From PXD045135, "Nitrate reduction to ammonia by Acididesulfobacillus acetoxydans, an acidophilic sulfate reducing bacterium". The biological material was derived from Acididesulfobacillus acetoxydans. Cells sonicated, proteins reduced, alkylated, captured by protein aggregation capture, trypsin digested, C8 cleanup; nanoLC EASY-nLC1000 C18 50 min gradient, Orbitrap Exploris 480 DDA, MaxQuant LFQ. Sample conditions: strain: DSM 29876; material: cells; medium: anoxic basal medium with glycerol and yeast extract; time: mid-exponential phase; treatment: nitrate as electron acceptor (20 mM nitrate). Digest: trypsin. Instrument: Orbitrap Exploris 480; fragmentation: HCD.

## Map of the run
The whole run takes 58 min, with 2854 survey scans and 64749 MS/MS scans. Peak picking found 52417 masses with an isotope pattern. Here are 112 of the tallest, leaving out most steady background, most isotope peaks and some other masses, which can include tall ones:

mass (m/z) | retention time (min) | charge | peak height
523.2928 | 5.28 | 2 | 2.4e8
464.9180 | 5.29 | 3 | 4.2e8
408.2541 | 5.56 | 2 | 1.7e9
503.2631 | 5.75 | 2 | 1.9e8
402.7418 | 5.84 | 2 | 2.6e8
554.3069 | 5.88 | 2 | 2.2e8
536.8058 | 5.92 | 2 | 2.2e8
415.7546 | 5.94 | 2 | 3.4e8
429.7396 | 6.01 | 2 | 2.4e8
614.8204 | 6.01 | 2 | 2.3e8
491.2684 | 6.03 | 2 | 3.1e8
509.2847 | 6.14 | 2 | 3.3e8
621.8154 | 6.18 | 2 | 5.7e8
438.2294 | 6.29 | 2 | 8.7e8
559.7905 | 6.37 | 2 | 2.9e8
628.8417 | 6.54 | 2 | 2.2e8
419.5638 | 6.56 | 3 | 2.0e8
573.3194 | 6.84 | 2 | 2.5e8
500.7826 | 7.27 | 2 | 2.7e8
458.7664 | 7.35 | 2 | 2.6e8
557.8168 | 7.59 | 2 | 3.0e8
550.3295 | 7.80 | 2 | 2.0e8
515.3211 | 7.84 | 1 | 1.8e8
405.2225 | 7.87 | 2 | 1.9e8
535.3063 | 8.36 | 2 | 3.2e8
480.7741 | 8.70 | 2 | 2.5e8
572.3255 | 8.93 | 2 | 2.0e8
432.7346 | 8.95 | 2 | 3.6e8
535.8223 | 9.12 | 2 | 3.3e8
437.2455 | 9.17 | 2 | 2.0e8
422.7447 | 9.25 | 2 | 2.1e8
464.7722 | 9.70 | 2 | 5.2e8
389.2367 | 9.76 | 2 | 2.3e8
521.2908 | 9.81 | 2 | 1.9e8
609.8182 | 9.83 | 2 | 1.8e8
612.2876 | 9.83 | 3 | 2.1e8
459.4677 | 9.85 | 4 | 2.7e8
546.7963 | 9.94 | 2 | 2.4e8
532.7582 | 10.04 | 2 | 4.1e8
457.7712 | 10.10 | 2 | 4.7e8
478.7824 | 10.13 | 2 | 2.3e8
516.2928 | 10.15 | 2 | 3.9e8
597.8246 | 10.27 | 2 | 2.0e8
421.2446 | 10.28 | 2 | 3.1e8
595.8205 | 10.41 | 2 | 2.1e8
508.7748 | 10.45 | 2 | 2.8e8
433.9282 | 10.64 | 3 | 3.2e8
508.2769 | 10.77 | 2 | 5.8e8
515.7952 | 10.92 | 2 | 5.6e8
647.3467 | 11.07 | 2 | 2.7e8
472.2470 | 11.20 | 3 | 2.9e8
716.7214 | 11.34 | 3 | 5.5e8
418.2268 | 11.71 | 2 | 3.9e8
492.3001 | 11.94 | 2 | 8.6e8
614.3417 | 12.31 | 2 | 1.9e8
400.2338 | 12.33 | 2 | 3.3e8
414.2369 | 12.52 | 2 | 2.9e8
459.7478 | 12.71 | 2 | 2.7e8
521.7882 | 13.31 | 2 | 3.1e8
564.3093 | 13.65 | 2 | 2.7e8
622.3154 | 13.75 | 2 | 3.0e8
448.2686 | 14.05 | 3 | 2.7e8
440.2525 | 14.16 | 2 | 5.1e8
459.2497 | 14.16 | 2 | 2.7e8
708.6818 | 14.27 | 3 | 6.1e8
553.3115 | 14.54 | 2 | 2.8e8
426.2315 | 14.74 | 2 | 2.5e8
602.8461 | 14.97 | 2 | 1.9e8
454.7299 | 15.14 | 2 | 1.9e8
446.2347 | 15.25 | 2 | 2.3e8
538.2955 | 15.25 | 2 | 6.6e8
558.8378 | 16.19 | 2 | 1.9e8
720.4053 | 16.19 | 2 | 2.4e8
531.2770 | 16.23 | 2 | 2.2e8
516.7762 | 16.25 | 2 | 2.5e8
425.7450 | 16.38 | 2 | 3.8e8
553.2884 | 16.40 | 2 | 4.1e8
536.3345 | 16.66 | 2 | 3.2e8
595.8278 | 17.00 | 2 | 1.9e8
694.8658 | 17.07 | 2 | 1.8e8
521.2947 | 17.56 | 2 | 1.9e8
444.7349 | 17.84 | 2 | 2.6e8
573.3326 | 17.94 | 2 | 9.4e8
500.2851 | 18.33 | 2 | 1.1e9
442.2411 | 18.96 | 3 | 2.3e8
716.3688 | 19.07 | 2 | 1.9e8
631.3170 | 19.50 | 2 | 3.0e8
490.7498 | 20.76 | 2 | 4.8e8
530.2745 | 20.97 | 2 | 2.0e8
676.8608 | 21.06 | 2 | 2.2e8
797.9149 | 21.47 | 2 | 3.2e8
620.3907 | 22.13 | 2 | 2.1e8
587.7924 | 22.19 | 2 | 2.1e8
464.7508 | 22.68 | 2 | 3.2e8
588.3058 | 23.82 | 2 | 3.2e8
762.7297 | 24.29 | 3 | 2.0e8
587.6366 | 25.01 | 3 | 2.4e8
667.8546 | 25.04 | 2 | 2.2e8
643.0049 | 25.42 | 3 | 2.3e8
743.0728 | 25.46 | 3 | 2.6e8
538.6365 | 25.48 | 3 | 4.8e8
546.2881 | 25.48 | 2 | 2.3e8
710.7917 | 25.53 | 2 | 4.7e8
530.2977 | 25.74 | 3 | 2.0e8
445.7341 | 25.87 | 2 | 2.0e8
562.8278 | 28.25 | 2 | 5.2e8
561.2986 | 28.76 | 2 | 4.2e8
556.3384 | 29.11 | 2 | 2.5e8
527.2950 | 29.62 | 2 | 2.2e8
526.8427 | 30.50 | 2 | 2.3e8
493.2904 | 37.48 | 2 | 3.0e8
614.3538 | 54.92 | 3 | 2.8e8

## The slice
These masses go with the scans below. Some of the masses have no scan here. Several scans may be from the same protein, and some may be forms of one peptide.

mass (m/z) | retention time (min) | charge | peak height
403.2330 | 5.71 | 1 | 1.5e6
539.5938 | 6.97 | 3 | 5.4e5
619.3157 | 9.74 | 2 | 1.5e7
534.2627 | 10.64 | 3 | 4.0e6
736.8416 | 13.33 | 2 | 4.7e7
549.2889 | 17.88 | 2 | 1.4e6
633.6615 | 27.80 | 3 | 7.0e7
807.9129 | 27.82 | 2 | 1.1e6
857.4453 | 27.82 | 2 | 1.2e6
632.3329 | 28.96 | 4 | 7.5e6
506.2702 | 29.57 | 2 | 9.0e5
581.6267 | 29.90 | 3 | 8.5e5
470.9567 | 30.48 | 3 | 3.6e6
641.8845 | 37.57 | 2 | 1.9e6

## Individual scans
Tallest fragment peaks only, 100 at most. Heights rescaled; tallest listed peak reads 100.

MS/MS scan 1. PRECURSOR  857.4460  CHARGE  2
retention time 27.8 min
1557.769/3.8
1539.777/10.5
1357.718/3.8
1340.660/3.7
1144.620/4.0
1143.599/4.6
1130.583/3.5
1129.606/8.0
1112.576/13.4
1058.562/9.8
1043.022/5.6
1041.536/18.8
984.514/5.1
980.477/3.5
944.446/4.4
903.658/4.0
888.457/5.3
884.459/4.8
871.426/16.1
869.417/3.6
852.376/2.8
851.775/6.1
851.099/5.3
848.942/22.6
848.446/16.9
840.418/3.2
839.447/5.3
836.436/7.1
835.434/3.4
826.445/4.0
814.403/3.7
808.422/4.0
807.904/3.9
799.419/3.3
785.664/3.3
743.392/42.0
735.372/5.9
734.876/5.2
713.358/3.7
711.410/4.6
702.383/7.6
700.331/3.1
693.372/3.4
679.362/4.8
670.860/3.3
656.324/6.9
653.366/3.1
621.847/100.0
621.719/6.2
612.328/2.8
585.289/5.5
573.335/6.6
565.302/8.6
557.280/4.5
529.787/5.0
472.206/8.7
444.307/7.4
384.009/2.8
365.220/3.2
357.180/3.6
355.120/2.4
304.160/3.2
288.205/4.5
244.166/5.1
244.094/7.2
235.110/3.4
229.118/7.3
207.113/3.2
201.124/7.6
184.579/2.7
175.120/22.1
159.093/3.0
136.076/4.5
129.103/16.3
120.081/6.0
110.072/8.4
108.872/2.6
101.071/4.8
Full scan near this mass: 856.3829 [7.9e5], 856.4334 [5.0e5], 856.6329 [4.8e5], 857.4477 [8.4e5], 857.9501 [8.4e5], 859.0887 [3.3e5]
Peptide matches:
  VEQDLAGLGEEELRR | 99%
Peak identities: 621.847 (y11++), 743.392 (y13++), 848.942 (prec-NH3++), 175.120 (y1), 1041.536 (y9-NH3), 848.446 (prec-H2O++), 871.426 (y7-NH3), 1112.576 (y10-NH3), 1539.777 (b14), 1058.562 (y9), 472.206 (b4), 565.302 (y10++), 1129.606 (y10), 201.124 (a2), 702.383 (y5), 444.307 (y3), 229.118 (b2), 244.094 (int QD), 656.324 (b6), 735.372 (y13-NH3++ isotope), 585.289 (b5), 888.457 (y7), 734.876 (y13-NH3++), 984.514 (y8-NH3), 529.787 (y9++), 679.362 (y12++), 101.071 (imm(Q)), 826.445 (b8), 808.422 (b8-H2O), 807.904 (y14++), 1357.718 (y12), 814.403 (y6-NH3), 713.358 (b7), 357.180 (b3), 670.860 (y12-NH3++)

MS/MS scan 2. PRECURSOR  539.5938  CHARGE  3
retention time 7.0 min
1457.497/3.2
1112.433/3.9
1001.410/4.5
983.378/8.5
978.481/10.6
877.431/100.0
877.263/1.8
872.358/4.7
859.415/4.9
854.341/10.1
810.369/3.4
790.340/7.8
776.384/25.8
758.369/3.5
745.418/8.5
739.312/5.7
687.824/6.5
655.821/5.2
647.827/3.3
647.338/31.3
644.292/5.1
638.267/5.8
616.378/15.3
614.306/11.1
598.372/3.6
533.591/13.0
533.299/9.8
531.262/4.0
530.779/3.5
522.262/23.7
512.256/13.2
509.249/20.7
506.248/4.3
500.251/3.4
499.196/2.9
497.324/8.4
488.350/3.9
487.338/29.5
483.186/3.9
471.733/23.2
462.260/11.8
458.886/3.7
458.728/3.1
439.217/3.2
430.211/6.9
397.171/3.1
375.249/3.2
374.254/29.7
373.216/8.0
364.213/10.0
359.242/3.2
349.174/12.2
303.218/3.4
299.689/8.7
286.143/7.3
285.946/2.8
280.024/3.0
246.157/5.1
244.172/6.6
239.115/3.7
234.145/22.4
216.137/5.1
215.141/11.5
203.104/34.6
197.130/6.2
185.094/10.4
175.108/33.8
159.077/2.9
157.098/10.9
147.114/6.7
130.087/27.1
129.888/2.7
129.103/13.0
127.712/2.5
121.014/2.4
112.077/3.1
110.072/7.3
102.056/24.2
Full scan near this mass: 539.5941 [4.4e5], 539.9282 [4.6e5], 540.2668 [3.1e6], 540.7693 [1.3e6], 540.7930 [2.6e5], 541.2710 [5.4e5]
Peptide matches:
  ELM[Oxidation]HETDEEIARK | 99%
Peak identities: 374.254 (y3), 487.338 (y4), 130.087 (y1-NH3), 102.056 (a1), 616.378 (y5), 129.103 (y1-H2O), 533.591 (prec-H2O+++), 215.141 (a2), 614.306 (y10++), 854.341 (b7-H2O), 364.213 (y6-H2O++), 299.689 (y5-H2O++), 745.418 (y6), 983.378 (b8-H2O), 373.216 (y6++), 110.072 (imm(H)), 147.114 (y1), 244.172 (y4++), 687.824 (y11++), 638.267 (b5-H2O), 739.312 (b6-H2O), 655.821 (y11-CH4SO++), 872.358 (b7), 483.186 (int HETD), 1112.433 (b9-H2O), 458.886 (y11+++), 598.372 (y5-H2O), 303.218 (y2)
Probable second peptide in the scan: TTTENALDSK (2+), giving 203.104 (b2), 234.145 (y2), 349.174 (y3), 462.260 (y4), 533.299 (y5), 647.338 (y6), 776.384 (y7), 877.431 (y8), 978.481 (y9)

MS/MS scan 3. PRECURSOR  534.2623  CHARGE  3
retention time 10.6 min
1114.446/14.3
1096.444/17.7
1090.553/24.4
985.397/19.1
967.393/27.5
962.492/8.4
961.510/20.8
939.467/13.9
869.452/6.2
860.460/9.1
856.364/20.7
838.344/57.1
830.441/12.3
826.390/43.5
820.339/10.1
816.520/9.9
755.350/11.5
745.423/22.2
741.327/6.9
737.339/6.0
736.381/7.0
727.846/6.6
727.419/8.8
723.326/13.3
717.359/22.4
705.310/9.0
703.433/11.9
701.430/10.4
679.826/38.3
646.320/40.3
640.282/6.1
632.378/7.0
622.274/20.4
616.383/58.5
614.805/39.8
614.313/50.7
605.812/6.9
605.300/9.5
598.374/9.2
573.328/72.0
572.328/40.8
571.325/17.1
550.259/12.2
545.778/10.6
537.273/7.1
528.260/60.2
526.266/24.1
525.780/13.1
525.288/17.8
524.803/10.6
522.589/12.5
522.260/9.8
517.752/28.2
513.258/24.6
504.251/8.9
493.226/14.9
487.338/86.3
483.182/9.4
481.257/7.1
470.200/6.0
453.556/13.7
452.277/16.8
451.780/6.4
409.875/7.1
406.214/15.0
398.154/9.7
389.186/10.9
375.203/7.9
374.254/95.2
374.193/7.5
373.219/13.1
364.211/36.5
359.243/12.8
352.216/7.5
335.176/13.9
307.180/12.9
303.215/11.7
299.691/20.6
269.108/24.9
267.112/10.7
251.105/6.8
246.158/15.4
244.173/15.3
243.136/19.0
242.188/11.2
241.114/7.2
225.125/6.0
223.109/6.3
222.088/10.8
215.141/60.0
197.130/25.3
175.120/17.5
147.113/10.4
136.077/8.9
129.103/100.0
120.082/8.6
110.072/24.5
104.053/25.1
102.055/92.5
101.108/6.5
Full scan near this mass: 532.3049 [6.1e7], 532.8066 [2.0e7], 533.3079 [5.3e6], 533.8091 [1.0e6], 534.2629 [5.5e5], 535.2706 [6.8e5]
Against scan 2, the neutral mass is about 15.99 Da lighter. The peaks in common include that scan's y2, y3, y4, y4++, y5, y6, y6++ and y10++. Shifted by that mass, divided by the ion's charge: that scan's b7 to 856.364, y11++ to 679.826, y11+++ to 453.556.
Peptide matches:
  ELMHETDEEIARK | 99%
Peak identities: 129.103 (y1-H2O), 374.254 (y3), 102.055 (a1), 487.338 (y4), 528.260 (prec-H2O+++), 215.141 (a2), 616.383 (y5), 838.344 (b7-H2O), 614.313 (y10++), 679.826 (y11++), 364.211 (y6-H2O++), 967.393 (b8-H2O), 104.053 (imm(M)), 269.108 (int MH), 110.072 (imm(H)), 1090.553 (y9), 745.423 (y6), 961.510 (y8), 856.364 (b7), 299.691 (y5-H2O++), 622.274 (b5-H2O), 985.397 (b8), 243.136 (b2), 1096.444 (b9-H2O), 244.173 (y4++), 493.226 (b4-H2O), 1114.446 (b9), 453.556 (y11+++), 723.326 (b6-H2O), 373.219 (y6++), 303.215 (y2), 267.112 (int HE), 545.778 (y9++), 147.113 (y1), 398.154 (int MHE), 605.300 (y10-H2O++), 598.374 (y5-H2O), 860.460 (y7), 727.419 (y6-H2O), 241.114 (int MH-CO), 409.875 (y10+++), 481.257 (y8++), 537.273 (y9-NH3++), 736.381 (y12++), 741.327 (b6), 727.846 (b12++), 101.108 (imm(K)), 640.282 (b5), 225.125 (b2-H2O)

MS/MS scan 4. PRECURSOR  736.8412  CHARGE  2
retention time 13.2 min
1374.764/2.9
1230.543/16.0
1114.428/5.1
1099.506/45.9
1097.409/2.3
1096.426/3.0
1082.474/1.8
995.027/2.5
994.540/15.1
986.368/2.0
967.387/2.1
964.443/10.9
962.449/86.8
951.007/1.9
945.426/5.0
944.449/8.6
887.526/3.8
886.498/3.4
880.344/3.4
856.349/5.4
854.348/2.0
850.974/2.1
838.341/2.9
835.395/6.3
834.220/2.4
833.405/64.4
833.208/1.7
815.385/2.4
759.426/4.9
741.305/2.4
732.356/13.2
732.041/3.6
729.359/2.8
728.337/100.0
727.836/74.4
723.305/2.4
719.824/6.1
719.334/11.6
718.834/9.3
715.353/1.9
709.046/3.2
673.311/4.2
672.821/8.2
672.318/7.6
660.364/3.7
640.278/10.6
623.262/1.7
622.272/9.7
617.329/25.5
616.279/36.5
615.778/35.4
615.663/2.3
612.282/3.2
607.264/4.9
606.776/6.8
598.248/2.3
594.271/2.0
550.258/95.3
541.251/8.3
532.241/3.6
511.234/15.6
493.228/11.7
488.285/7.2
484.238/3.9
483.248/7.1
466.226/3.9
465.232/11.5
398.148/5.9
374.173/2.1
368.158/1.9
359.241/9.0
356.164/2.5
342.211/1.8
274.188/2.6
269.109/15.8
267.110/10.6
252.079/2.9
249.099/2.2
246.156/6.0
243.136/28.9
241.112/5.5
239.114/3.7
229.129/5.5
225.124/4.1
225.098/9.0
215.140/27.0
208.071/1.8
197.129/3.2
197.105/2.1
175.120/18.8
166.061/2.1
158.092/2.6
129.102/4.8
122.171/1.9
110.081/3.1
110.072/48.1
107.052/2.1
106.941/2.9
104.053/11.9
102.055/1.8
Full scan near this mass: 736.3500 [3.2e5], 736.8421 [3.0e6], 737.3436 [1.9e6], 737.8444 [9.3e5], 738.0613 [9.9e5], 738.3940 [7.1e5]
Against scan 3, this peptide measures about 128.10 Da lighter. The peaks in common include scan 3's b2, b5, b7 and b9. Shifted by that mass: that scan's y2 to 175.120 (y1 here), y3 to 246.156 (y2 here), y4 to 359.241 (y3 here), y5 to 488.285 (y4 here), y6 to 617.329 (y5 here).
Peptide matches:
  ELMHETDEEIAR | 99%
Peak identities: 728.337 (prec-NH3++), 550.258 (y9++), 962.449 (y8), 727.836 (prec-H2O++), 833.405 (y7), 110.072 (imm(H)), 1099.506 (y9), 616.279 (y10++ isotope), 615.778 (y10++), 243.136 (b2), 215.140 (a2), 617.329 (y5), 175.120 (y1), 1230.543 (y10), 269.109 (int MH), 511.234 (b4), 732.356 (y6), 104.053 (imm(M)), 493.228 (b4-H2O), 640.278 (b5), 267.110 (int HE), 622.272 (b5-H2O), 359.241 (y3), 944.449 (y8-H2O), 541.251 (y9-H2O++), 672.821 (y11++ isotope), 672.318 (y11++), 488.285 (y4), 606.776 (y10-H2O++), 246.156 (y2), 398.148 (int MHE), 229.129 (y2-NH3), 241.112 (int MH-CO), 856.349 (b7), 1114.428 (b9), 945.426 (y8-NH3), 607.264 (y10-NH3++), 225.124 (b2-H2O), 239.114 (int HE-CO), 612.282 (a5), 1096.426 (b9-H2O), 838.341 (b7-H2O), 158.092 (y1-NH3), 356.164 (b3-H2O), 723.305 (b6-H2O), 815.385 (y7-H2O), 249.099 (int HE-H2O), 374.173 (b3), 967.387 (b8-H2O), 368.158 (int HET), 102.055 (a1), 1082.474 (y9-NH3), 342.211 (y3-NH3)

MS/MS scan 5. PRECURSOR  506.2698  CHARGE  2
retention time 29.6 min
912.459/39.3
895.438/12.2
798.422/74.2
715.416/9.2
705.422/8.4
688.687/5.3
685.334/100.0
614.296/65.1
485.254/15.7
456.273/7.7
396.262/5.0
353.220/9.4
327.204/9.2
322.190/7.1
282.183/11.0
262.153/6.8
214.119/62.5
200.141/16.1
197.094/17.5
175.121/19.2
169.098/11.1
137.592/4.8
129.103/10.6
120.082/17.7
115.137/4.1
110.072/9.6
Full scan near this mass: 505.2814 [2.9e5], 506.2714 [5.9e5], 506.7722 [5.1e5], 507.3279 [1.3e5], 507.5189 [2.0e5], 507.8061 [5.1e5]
Peptide matches:
  VNLAEYFR | 99%
Peak identities: 685.334 (y5), 798.422 (y6), 614.296 (y4), 214.119 (b2), 912.459 (y7), 175.121 (y1), 120.082 (imm(F)), 197.094 (b2-NH3), 485.254 (y3), 895.438 (y7-NH3), 327.204 (b3), 322.190 (y2)

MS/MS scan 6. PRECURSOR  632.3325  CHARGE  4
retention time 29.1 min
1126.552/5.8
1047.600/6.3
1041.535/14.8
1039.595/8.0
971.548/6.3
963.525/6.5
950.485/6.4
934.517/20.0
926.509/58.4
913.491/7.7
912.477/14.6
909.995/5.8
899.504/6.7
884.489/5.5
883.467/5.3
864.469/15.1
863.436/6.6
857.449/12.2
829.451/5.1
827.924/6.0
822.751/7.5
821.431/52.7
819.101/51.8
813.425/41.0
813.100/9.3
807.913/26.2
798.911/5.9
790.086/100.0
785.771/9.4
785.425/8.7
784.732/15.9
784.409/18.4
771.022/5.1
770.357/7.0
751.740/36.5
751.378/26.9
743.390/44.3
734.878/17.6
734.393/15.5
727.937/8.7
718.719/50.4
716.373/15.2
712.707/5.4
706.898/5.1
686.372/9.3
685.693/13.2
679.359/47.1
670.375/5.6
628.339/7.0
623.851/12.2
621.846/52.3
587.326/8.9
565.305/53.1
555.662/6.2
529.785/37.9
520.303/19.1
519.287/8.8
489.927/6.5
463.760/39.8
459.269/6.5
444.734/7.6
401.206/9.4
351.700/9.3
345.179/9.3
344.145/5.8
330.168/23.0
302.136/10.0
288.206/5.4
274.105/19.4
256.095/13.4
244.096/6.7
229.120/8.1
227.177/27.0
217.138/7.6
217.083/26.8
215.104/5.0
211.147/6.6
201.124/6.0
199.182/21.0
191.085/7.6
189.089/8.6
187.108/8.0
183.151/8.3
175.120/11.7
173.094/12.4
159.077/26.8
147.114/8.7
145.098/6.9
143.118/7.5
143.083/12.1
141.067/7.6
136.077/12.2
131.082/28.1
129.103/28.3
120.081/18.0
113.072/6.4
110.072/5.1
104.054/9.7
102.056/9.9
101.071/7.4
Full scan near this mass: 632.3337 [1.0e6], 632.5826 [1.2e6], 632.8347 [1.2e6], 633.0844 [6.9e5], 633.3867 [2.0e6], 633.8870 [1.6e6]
Relative to scan 1, the neutral mass is about 812.42 Da heavier. The peaks in common include that scan's y1, y9++, y10++, y11++, y12++, y13++ and y14++. Moved by the same mass: scan 1's b2 to 1041.535 (b10 here).
Peptide matches:
  ASDVVRGQVEQDLAGLGEEELRR | 99%
Peak identities: 790.086 (y21+++), 565.305 (y10++), 621.846 (y11++), 819.101 (y22+++), 718.719 (y19+++), 679.359 (y12++), 743.390 (y13++), 813.425 (b8), 529.785 (y9++), 751.740 (y20+++), 131.082 (a2), 159.077 (b2), 807.913 (y14++), 274.105 (b3), 734.878 (b14++), 784.732 (b22+++), 734.393 (y13-H2O++), 1041.535 (b10), 256.095 (b3-H2O), 685.693 (y18+++), 857.449 (y15++), 175.120 (y1), 102.056 (imm(E)), 351.700 (y5++), 785.425 (a8), 229.120 (int VE), 187.108 (int DV-CO), 444.734 (y7++), 141.067 (b2-H2O), 101.071 (imm(Q)), 628.339 (b6), 244.096 (int QD), 201.124 (int VE-CO), 798.911 (y14-H2O++), 215.104 (int DV)
Probable second peptide in the scan: TAEVLGFDVSAR (2+), giving 173.094 (b2), 302.136 (b3), 401.206 (b4), 751.378 (y7), 963.525 (y9)

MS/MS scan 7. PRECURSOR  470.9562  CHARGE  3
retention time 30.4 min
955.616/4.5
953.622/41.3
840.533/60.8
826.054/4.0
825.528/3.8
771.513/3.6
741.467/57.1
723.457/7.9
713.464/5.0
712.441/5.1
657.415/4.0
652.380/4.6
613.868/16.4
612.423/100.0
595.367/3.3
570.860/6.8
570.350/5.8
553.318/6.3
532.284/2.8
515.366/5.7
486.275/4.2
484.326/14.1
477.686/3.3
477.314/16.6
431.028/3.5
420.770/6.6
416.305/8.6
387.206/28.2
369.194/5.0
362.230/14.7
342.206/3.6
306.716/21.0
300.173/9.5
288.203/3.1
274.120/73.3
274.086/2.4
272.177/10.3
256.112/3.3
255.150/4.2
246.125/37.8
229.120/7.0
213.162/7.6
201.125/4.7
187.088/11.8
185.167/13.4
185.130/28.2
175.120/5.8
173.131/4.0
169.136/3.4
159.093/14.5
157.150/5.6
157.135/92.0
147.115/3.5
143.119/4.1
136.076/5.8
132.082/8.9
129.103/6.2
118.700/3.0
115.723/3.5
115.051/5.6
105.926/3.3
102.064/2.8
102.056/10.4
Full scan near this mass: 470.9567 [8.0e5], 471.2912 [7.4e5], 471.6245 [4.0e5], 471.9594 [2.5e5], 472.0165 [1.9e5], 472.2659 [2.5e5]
Peptide matches:
  ALSWLVEPVLRK | 99%
Peak identities: 612.423 (y5), 157.135 (a2), 274.120 (int SW), 840.533 (y7), 741.467 (y6), 953.622 (y8), 246.125 (int SW-CO), 387.206 (int LSW), 185.130 (b2), 306.716 (y5++), 477.314 (y8++), 613.868 (y10++), 362.230 (y6-H2O++), 159.093 (imm(W)), 185.167 (int LV-CO), 102.056 (imm(E)), 272.177 (int WL-CO), 300.173 (int WL), 416.305 (y3), 723.457 (y6-H2O), 213.162 (int LV), 229.120 (int VE), 420.770 (y7++), 553.318 (b5-H2O), 129.103 (y1-H2O), 570.350 (y9++), 515.366 (y4), 369.194 (int LSW-H2O), 201.125 (int LS), 652.380 (b6-H2O), 486.275 (int SWLV), 173.131 (int LS-CO), 342.206 (int LVE), 147.115 (y1)

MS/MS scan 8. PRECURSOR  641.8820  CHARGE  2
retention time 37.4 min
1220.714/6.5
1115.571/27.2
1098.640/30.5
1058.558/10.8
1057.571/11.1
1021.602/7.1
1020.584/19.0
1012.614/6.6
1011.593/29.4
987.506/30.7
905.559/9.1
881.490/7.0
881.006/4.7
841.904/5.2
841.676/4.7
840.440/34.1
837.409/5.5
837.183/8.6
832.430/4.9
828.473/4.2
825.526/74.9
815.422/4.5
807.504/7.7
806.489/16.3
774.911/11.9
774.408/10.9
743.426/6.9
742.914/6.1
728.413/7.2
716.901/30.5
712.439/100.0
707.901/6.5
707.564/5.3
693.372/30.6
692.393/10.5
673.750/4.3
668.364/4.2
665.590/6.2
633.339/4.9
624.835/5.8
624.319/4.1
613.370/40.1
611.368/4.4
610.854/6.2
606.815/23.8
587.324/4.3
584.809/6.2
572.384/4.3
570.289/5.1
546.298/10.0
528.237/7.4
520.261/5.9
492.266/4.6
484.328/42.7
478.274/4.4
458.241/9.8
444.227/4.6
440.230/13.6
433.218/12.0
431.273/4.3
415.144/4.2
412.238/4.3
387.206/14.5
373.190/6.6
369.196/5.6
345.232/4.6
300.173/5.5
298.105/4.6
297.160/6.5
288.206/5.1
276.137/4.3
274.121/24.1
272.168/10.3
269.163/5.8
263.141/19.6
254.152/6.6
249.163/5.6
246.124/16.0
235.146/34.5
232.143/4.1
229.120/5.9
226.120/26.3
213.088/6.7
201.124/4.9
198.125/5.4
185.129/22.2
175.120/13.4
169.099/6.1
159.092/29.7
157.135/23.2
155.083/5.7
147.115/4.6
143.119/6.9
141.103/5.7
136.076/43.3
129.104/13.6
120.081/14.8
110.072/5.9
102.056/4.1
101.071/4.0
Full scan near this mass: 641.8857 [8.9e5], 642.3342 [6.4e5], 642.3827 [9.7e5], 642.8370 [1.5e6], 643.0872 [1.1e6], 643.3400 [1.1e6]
Relative to scan 7, the neutral mass is about 128.10 Da lighter. The peaks in common include that scan's b2. Shifted by that mass: scan 7's y3 to 288.206 (y2 here), y5 to 484.328 (y4 here), y6 to 613.370 (y5 here), y7 to 712.439 (y6 here), y8 to 825.526 (y7 here).
Peptide matches:
  ALSWLVEPVLR | 99%
Peak identities: 712.439 (y6), 825.526 (y7), 484.328 (y4), 613.370 (y5), 1098.640 (y9), 159.092 (imm(W)), 1011.593 (y8), 157.135 (a2), 185.129 (b2), 387.206 (int LSW), 440.230 (b4-H2O), 175.120 (y1), 458.241 (b4), 807.504 (y7-H2O), 254.152 (b3-H2O), 369.196 (int LSW-H2O), 288.206 (y2), 102.056 (imm(E))
Probable second peptide in the scan: VYIDPDSLDVSFKVIGR (3+), giving 232.143 (y2), 263.141 (b2), 806.489 (y7), 905.559 (y8), 1020.584 (y9), 1220.714 (y11)

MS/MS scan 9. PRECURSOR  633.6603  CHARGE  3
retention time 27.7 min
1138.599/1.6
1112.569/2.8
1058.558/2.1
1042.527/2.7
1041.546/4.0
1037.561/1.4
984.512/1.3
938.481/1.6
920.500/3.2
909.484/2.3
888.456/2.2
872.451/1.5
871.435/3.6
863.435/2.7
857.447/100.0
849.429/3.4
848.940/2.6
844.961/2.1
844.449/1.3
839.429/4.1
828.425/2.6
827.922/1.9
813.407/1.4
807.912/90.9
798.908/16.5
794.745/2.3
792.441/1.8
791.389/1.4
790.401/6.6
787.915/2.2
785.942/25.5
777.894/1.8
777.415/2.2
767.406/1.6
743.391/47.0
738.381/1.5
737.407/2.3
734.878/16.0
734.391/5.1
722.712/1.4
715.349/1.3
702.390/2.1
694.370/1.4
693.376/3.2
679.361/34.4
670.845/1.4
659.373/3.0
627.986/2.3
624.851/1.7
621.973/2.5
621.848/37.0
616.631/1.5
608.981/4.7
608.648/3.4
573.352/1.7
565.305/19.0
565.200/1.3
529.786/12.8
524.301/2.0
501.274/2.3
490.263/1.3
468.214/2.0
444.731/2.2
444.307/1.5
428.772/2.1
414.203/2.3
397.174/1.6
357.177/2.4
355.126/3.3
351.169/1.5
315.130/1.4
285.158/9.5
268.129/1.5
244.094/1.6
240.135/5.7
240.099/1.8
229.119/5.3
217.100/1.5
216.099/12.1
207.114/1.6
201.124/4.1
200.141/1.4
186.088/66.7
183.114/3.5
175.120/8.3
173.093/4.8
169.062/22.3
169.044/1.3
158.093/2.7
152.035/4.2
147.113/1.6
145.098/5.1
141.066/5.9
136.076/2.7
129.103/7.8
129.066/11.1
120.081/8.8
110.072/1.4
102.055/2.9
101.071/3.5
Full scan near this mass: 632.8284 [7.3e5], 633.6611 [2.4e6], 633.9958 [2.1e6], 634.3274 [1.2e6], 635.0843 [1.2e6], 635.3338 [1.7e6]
Relative to scan 1, the neutral mass is about 185.08 Da heavier. The two peak together, so the shorter may have broken off the longer in the ion source. Shared peaks include scan 1's y7, y9, y9++, y10++, y11++, y12++, y13++ and y14++. Moved by the same mass: that scan's b2 to 414.203 (b4 here).
Peptide matches:
  GQVEQDLAGLGEEELRR | 99%
Peak identities: 857.447 (y15++), 807.912 (y14++), 186.088 (b2), 743.391 (y13++), 621.848 (y11++), 679.361 (y12++), 169.062 (b2-NH3), 565.305 (y10++), 798.908 (y14-H2O++), 734.878 (y13-NH3++), 529.786 (y9++), 216.099 (int QD-CO), 129.066 (int AG), 285.158 (b3), 175.120 (y1), 229.119 (int VE), 734.391 (y13-H2O++), 201.124 (int VE-CO), 1041.546 (y9-NH3), 871.435 (y7-NH3), 101.071 (imm(Q)), 102.055 (imm(E)), 1112.569 (y10-NH3), 158.093 (a2), 848.940 (y15-NH3++), 357.177 (int QVE), 501.274 (y8++), 627.986 (prec-NH3+++), 414.203 (b4), 888.456 (y7), 444.731 (y7++), 702.390 (y5), 1058.558 (y9), 573.352 (y4), 397.174 (b4-NH3), 244.094 (int QD), 268.129 (b3-NH3), 444.307 (y3), 670.845 (y12-NH3++), 984.512 (y8-NH3)

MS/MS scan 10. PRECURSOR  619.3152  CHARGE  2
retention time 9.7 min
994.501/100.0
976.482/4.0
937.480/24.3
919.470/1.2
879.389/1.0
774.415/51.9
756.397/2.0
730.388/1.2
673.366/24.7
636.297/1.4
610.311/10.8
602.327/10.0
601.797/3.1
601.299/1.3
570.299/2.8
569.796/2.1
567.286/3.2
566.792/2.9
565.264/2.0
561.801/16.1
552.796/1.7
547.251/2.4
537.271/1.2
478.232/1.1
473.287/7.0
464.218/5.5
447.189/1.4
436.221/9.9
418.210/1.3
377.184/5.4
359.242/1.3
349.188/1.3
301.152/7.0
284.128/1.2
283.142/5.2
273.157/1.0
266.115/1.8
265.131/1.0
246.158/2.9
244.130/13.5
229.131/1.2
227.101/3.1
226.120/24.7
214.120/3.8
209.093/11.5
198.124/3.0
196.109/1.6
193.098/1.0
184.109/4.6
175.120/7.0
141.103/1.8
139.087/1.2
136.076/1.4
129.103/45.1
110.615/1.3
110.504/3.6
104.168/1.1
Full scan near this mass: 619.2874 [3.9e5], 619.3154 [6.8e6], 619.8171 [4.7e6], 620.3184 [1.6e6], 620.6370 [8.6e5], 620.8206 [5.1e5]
Peptide matches:
  DKGYTAENIAR | 99%
Peak identities: 994.501 (y9), 774.415 (y7), 226.120 (b2-H2O), 673.366 (y6), 937.480 (y8), 561.801 (y10++), 244.130 (b2), 610.311 (prec-H2O++), 602.327 (y5), 436.221 (a4), 473.287 (y4), 175.120 (y1), 301.152 (b3), 464.218 (b4), 283.142 (b3-H2O), 976.482 (y9-H2O), 227.101 (b2-NH3), 246.158 (y2), 547.251 (b5-H2O), 756.397 (y7-H2O), 565.264 (b5), 552.796 (y10-H2O++), 636.297 (b6), 447.189 (b4-NH3), 136.076 (imm(Y)), 349.188 (int KGY), 359.242 (y3), 284.128 (b3-NH3), 537.271 (a5), 919.470 (y8-H2O), 229.131 (y2-NH3), 273.157 (a3), 879.389 (b8)

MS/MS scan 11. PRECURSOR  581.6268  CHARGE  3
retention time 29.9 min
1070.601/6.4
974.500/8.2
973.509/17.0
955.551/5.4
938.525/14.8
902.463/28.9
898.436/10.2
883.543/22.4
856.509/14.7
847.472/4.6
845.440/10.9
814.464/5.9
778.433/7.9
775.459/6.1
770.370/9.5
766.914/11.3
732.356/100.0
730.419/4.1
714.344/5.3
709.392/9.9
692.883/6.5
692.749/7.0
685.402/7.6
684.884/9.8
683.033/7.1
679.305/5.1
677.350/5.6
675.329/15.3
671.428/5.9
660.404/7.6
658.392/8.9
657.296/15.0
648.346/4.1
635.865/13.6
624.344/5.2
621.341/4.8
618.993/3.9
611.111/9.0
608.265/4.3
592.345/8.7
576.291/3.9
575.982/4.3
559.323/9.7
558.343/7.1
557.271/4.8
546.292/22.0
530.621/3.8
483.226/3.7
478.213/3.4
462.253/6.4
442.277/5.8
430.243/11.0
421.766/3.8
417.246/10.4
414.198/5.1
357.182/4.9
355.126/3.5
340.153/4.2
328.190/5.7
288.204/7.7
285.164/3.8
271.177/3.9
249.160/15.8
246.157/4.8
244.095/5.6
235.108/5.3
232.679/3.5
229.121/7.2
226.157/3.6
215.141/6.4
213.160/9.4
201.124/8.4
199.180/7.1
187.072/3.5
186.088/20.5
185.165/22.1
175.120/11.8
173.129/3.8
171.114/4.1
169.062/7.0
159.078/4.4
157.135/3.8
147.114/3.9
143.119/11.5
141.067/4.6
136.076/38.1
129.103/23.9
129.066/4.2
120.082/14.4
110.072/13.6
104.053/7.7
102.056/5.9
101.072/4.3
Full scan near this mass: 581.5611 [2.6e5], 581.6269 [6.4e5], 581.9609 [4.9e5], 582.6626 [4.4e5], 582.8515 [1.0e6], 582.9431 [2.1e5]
Against scan 9, this peptide measures about 156.10 Da lighter. Shared peaks include that scan's b2, b4 and y1. Moved by the same mass: scan 9's y3 to 288.204 (y2 here), y4 to 417.246 (y3 here), y5 to 546.292 (y4 here), y7 to 732.356 (y6 here), y9 to 902.463 (y8 here).
Peptide matches:
  GQVEQDLAGLGEEELR | 99%
Peak identities: 732.356 (y6), 902.463 (y8), 546.292 (y4), 186.088 (b2), 973.509 (y9), 675.329 (y5), 657.296 (b6), 175.120 (y1), 845.440 (y7), 417.246 (y3), 898.436 (b9), 770.370 (b7), 288.204 (y2), 169.062 (b2-NH3), 102.056 (imm(E)), 714.344 (y6-H2O), 414.198 (b4), 101.072 (imm(Q)), 271.177 (y2-NH3)
Probable second peptide in the scan: VLDFSLDVGQIKPSAR (3+), giving 213.160 (b2), 246.157 (y2), 328.190 (b3), 430.243 (y4), 671.428 (y6), 856.509 (y8), 1070.601 (y10)

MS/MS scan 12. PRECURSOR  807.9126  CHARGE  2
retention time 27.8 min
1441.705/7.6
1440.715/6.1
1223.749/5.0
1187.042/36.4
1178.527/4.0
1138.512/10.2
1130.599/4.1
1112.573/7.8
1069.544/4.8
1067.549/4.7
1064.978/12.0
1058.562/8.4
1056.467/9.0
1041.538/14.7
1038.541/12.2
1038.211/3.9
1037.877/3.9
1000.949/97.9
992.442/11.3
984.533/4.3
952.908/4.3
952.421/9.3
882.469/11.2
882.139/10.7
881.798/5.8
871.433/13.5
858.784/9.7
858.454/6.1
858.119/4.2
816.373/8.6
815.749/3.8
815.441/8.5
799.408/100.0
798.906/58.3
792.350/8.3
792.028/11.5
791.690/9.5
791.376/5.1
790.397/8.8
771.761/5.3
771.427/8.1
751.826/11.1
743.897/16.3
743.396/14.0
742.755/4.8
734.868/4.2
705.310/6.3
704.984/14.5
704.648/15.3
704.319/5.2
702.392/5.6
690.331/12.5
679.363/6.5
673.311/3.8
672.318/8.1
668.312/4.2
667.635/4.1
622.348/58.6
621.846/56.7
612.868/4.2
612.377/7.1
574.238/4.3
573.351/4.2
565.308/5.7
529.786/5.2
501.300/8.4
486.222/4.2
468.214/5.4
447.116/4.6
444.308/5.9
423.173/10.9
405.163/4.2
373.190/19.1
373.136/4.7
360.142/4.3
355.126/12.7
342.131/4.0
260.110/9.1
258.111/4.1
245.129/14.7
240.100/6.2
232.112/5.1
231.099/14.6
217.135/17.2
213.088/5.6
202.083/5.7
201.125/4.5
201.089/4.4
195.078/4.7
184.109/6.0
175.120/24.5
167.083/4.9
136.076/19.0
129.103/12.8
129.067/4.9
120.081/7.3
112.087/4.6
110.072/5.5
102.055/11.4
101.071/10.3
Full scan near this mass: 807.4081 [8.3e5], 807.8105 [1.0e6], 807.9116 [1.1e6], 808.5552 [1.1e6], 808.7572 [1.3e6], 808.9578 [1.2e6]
Against scan 1, the neutral mass is about 99.07 Da lighter. The two peak together, so the shorter may have broken off the longer in the ion source. Shared peaks include scan 1's y3, y5, y9, y9++, y10++, y11++, y12++ and y13++. Shifted by that mass: scan 1's b3 to 258.111 (b2 here), b4 to 373.136 (b3 here), b5 to 486.222 (b4 here), b14 to 1440.715 (b13 here).
Peptide matches:
  EQDLAGLGEEELRR | 99%
Peak identities: 799.408 (prec-NH3++), 622.348 (y11++ isotope), 798.906 (prec-H2O++), 621.846 (y11++), 175.120 (y1), 743.897 (y13++ isotope), 1041.538 (y9-NH3), 743.396 (y13++), 871.433 (y7-NH3), 355.126 (b3-H2O), 102.055 (a1), 101.071 (imm(Q)), 1058.562 (y9), 1112.573 (y10-NH3), 679.363 (y12++), 240.100 (b2-H2O), 1440.715 (b13), 444.308 (y3), 565.308 (y10++), 702.392 (y5), 468.214 (b4-H2O), 529.786 (y9++), 373.136 (b3), 112.087 (imm(R-NH3)), 984.533 (y8-NH3), 734.868 (y13-NH3++), 573.351 (y4), 486.222 (b4), 258.111 (b2)

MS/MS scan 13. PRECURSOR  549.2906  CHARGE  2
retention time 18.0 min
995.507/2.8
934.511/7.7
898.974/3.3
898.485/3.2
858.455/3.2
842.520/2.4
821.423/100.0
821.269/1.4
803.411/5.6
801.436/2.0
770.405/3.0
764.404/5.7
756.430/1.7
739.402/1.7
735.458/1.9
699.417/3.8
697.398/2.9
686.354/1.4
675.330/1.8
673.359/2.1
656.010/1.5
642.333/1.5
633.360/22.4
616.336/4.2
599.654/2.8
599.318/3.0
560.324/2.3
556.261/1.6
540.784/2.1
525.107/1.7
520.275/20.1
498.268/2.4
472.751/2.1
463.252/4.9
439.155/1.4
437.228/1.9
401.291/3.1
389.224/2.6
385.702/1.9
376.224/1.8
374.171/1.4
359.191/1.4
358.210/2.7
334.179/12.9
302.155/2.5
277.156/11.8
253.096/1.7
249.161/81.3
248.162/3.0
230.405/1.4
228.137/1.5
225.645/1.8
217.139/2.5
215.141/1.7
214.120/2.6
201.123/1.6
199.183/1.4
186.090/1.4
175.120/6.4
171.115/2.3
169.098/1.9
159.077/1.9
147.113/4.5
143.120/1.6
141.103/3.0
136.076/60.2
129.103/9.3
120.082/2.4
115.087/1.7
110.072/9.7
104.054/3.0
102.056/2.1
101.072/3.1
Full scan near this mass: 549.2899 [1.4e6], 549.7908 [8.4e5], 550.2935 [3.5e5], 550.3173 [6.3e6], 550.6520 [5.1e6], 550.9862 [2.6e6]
Peptide matches:
  YIGMLGSQTK | 99%
Peak identities: 821.423 (y8), 249.161 (a2), 136.076 (imm(Y)), 633.360 (y6), 520.275 (y5), 334.179 (b3), 277.156 (b2), 129.103 (y1-H2O), 934.511 (y9), 764.404 (y7), 803.411 (y8-H2O), 463.252 (y4), 147.113 (y1), 616.336 (y6-NH3), 101.072 (imm(Q)), 248.162 (y2), 104.054 (imm(M)), 358.210 (y3-H2O), 302.155 (int IGM), 171.115 (int IG), 540.784 (prec-NH3++), 376.224 (y3), 143.120 (int IG-CO), 359.191 (y3-NH3), 374.171 (int GSQT)

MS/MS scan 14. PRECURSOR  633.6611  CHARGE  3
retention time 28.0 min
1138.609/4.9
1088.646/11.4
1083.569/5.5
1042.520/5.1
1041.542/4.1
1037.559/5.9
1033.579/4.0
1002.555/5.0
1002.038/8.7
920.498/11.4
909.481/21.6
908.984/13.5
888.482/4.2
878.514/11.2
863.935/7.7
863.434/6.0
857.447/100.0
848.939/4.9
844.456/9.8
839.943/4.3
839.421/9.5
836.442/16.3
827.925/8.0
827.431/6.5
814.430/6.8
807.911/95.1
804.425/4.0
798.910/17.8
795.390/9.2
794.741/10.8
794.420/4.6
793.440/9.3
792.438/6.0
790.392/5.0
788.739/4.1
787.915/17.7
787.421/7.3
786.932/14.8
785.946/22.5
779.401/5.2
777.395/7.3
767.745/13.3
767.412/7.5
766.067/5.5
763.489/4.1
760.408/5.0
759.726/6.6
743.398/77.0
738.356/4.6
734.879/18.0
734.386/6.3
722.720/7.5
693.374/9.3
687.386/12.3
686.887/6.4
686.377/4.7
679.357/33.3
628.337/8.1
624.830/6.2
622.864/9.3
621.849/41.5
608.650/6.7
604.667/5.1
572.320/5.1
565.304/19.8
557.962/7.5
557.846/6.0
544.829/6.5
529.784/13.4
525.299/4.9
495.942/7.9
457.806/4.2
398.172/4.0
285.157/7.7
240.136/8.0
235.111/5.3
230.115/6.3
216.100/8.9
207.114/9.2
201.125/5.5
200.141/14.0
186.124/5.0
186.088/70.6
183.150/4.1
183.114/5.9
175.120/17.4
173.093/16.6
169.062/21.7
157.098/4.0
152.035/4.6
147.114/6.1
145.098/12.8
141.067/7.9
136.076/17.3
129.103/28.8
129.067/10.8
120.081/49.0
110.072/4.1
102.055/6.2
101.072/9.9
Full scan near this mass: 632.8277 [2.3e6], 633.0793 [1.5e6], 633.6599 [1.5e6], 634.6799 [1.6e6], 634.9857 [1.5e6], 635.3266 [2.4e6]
The same precursor as scan 9 and at about the same time. Recurring here: that scan's y1, y9++, y10++, y11++, y12++, y13++, y14++ and y15++.
Peptide matches:
  GQVEQDLAGLGEEELRR | 99%
Peak identities: 857.447 (y15++), 807.911 (y14++), 743.398 (y13++), 186.088 (b2), 621.849 (y11++), 679.357 (y12++), 169.062 (b2-NH3), 565.304 (y10++), 734.879 (y13-NH3++), 798.910 (y14-H2O++), 175.120 (y1), 529.784 (y9++), 129.067 (int AG), 101.072 (imm(Q)), 285.157 (b3), 734.386 (y13-H2O++), 102.055 (imm(E)), 848.939 (y15-NH3++), 1041.542 (y9-NH3)

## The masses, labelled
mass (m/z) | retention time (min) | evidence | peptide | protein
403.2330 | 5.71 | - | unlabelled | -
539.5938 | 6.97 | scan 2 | ELM[Oxidation]HETDEEIARK | tpiA
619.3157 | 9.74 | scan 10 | DKGYTAENIAR | Xanthine and CO dehydrogenases maturation factor, XdhC/CoxF (A0A8S0Y391)
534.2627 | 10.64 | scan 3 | ELMHETDEEIARK | tpiA
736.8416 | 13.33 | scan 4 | ELMHETDEEIAR | tpiA
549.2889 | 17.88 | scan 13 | YIGMLGSQTK | Xanthine and CO dehydrogenases maturation factor, XdhC/CoxF (A0A8S0Y391)
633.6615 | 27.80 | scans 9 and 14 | GQVEQDLAGLGEEELRR | tpiA
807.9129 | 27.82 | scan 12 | EQDLAGLGEEELRR | tpiA
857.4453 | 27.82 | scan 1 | VEQDLAGLGEEELRR | tpiA
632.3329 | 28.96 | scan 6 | ASDVVRGQVEQDLAGLGEEELRR | tpiA
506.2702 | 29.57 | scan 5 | VNLAEYFR | Bacterial regulatory proteins, tetR family (A0A8S0XA95)
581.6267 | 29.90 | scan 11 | GQVEQDLAGLGEEELR | tpiA
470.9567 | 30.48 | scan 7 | ALSWLVEPVLRK | Xanthine and CO dehydrogenases maturation factor, XdhC/CoxF (A0A8S0Y391)
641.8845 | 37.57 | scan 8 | ALSWLVEPVLR | Xanthine and CO dehydrogenases maturation factor, XdhC/CoxF (A0A8S0Y391)

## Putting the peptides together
- Scans 1, 2, 3, 4, 6, 9, 11, 12 and 14: 7 peptides of Triosephosphate isomerase (tpiA, A0A8S0WVL2). These scans cover residues 102-114 and 141-163 of its 251 residues.
- Scans 7, 8, 10 and 13: 4 peptides of Xanthine and CO dehydrogenases maturation factor, XdhC/CoxF (DEACI_2474, A0A8S0Y391). These scans cover residues 178-189, 280-289 and 299-309 of its 351 residues.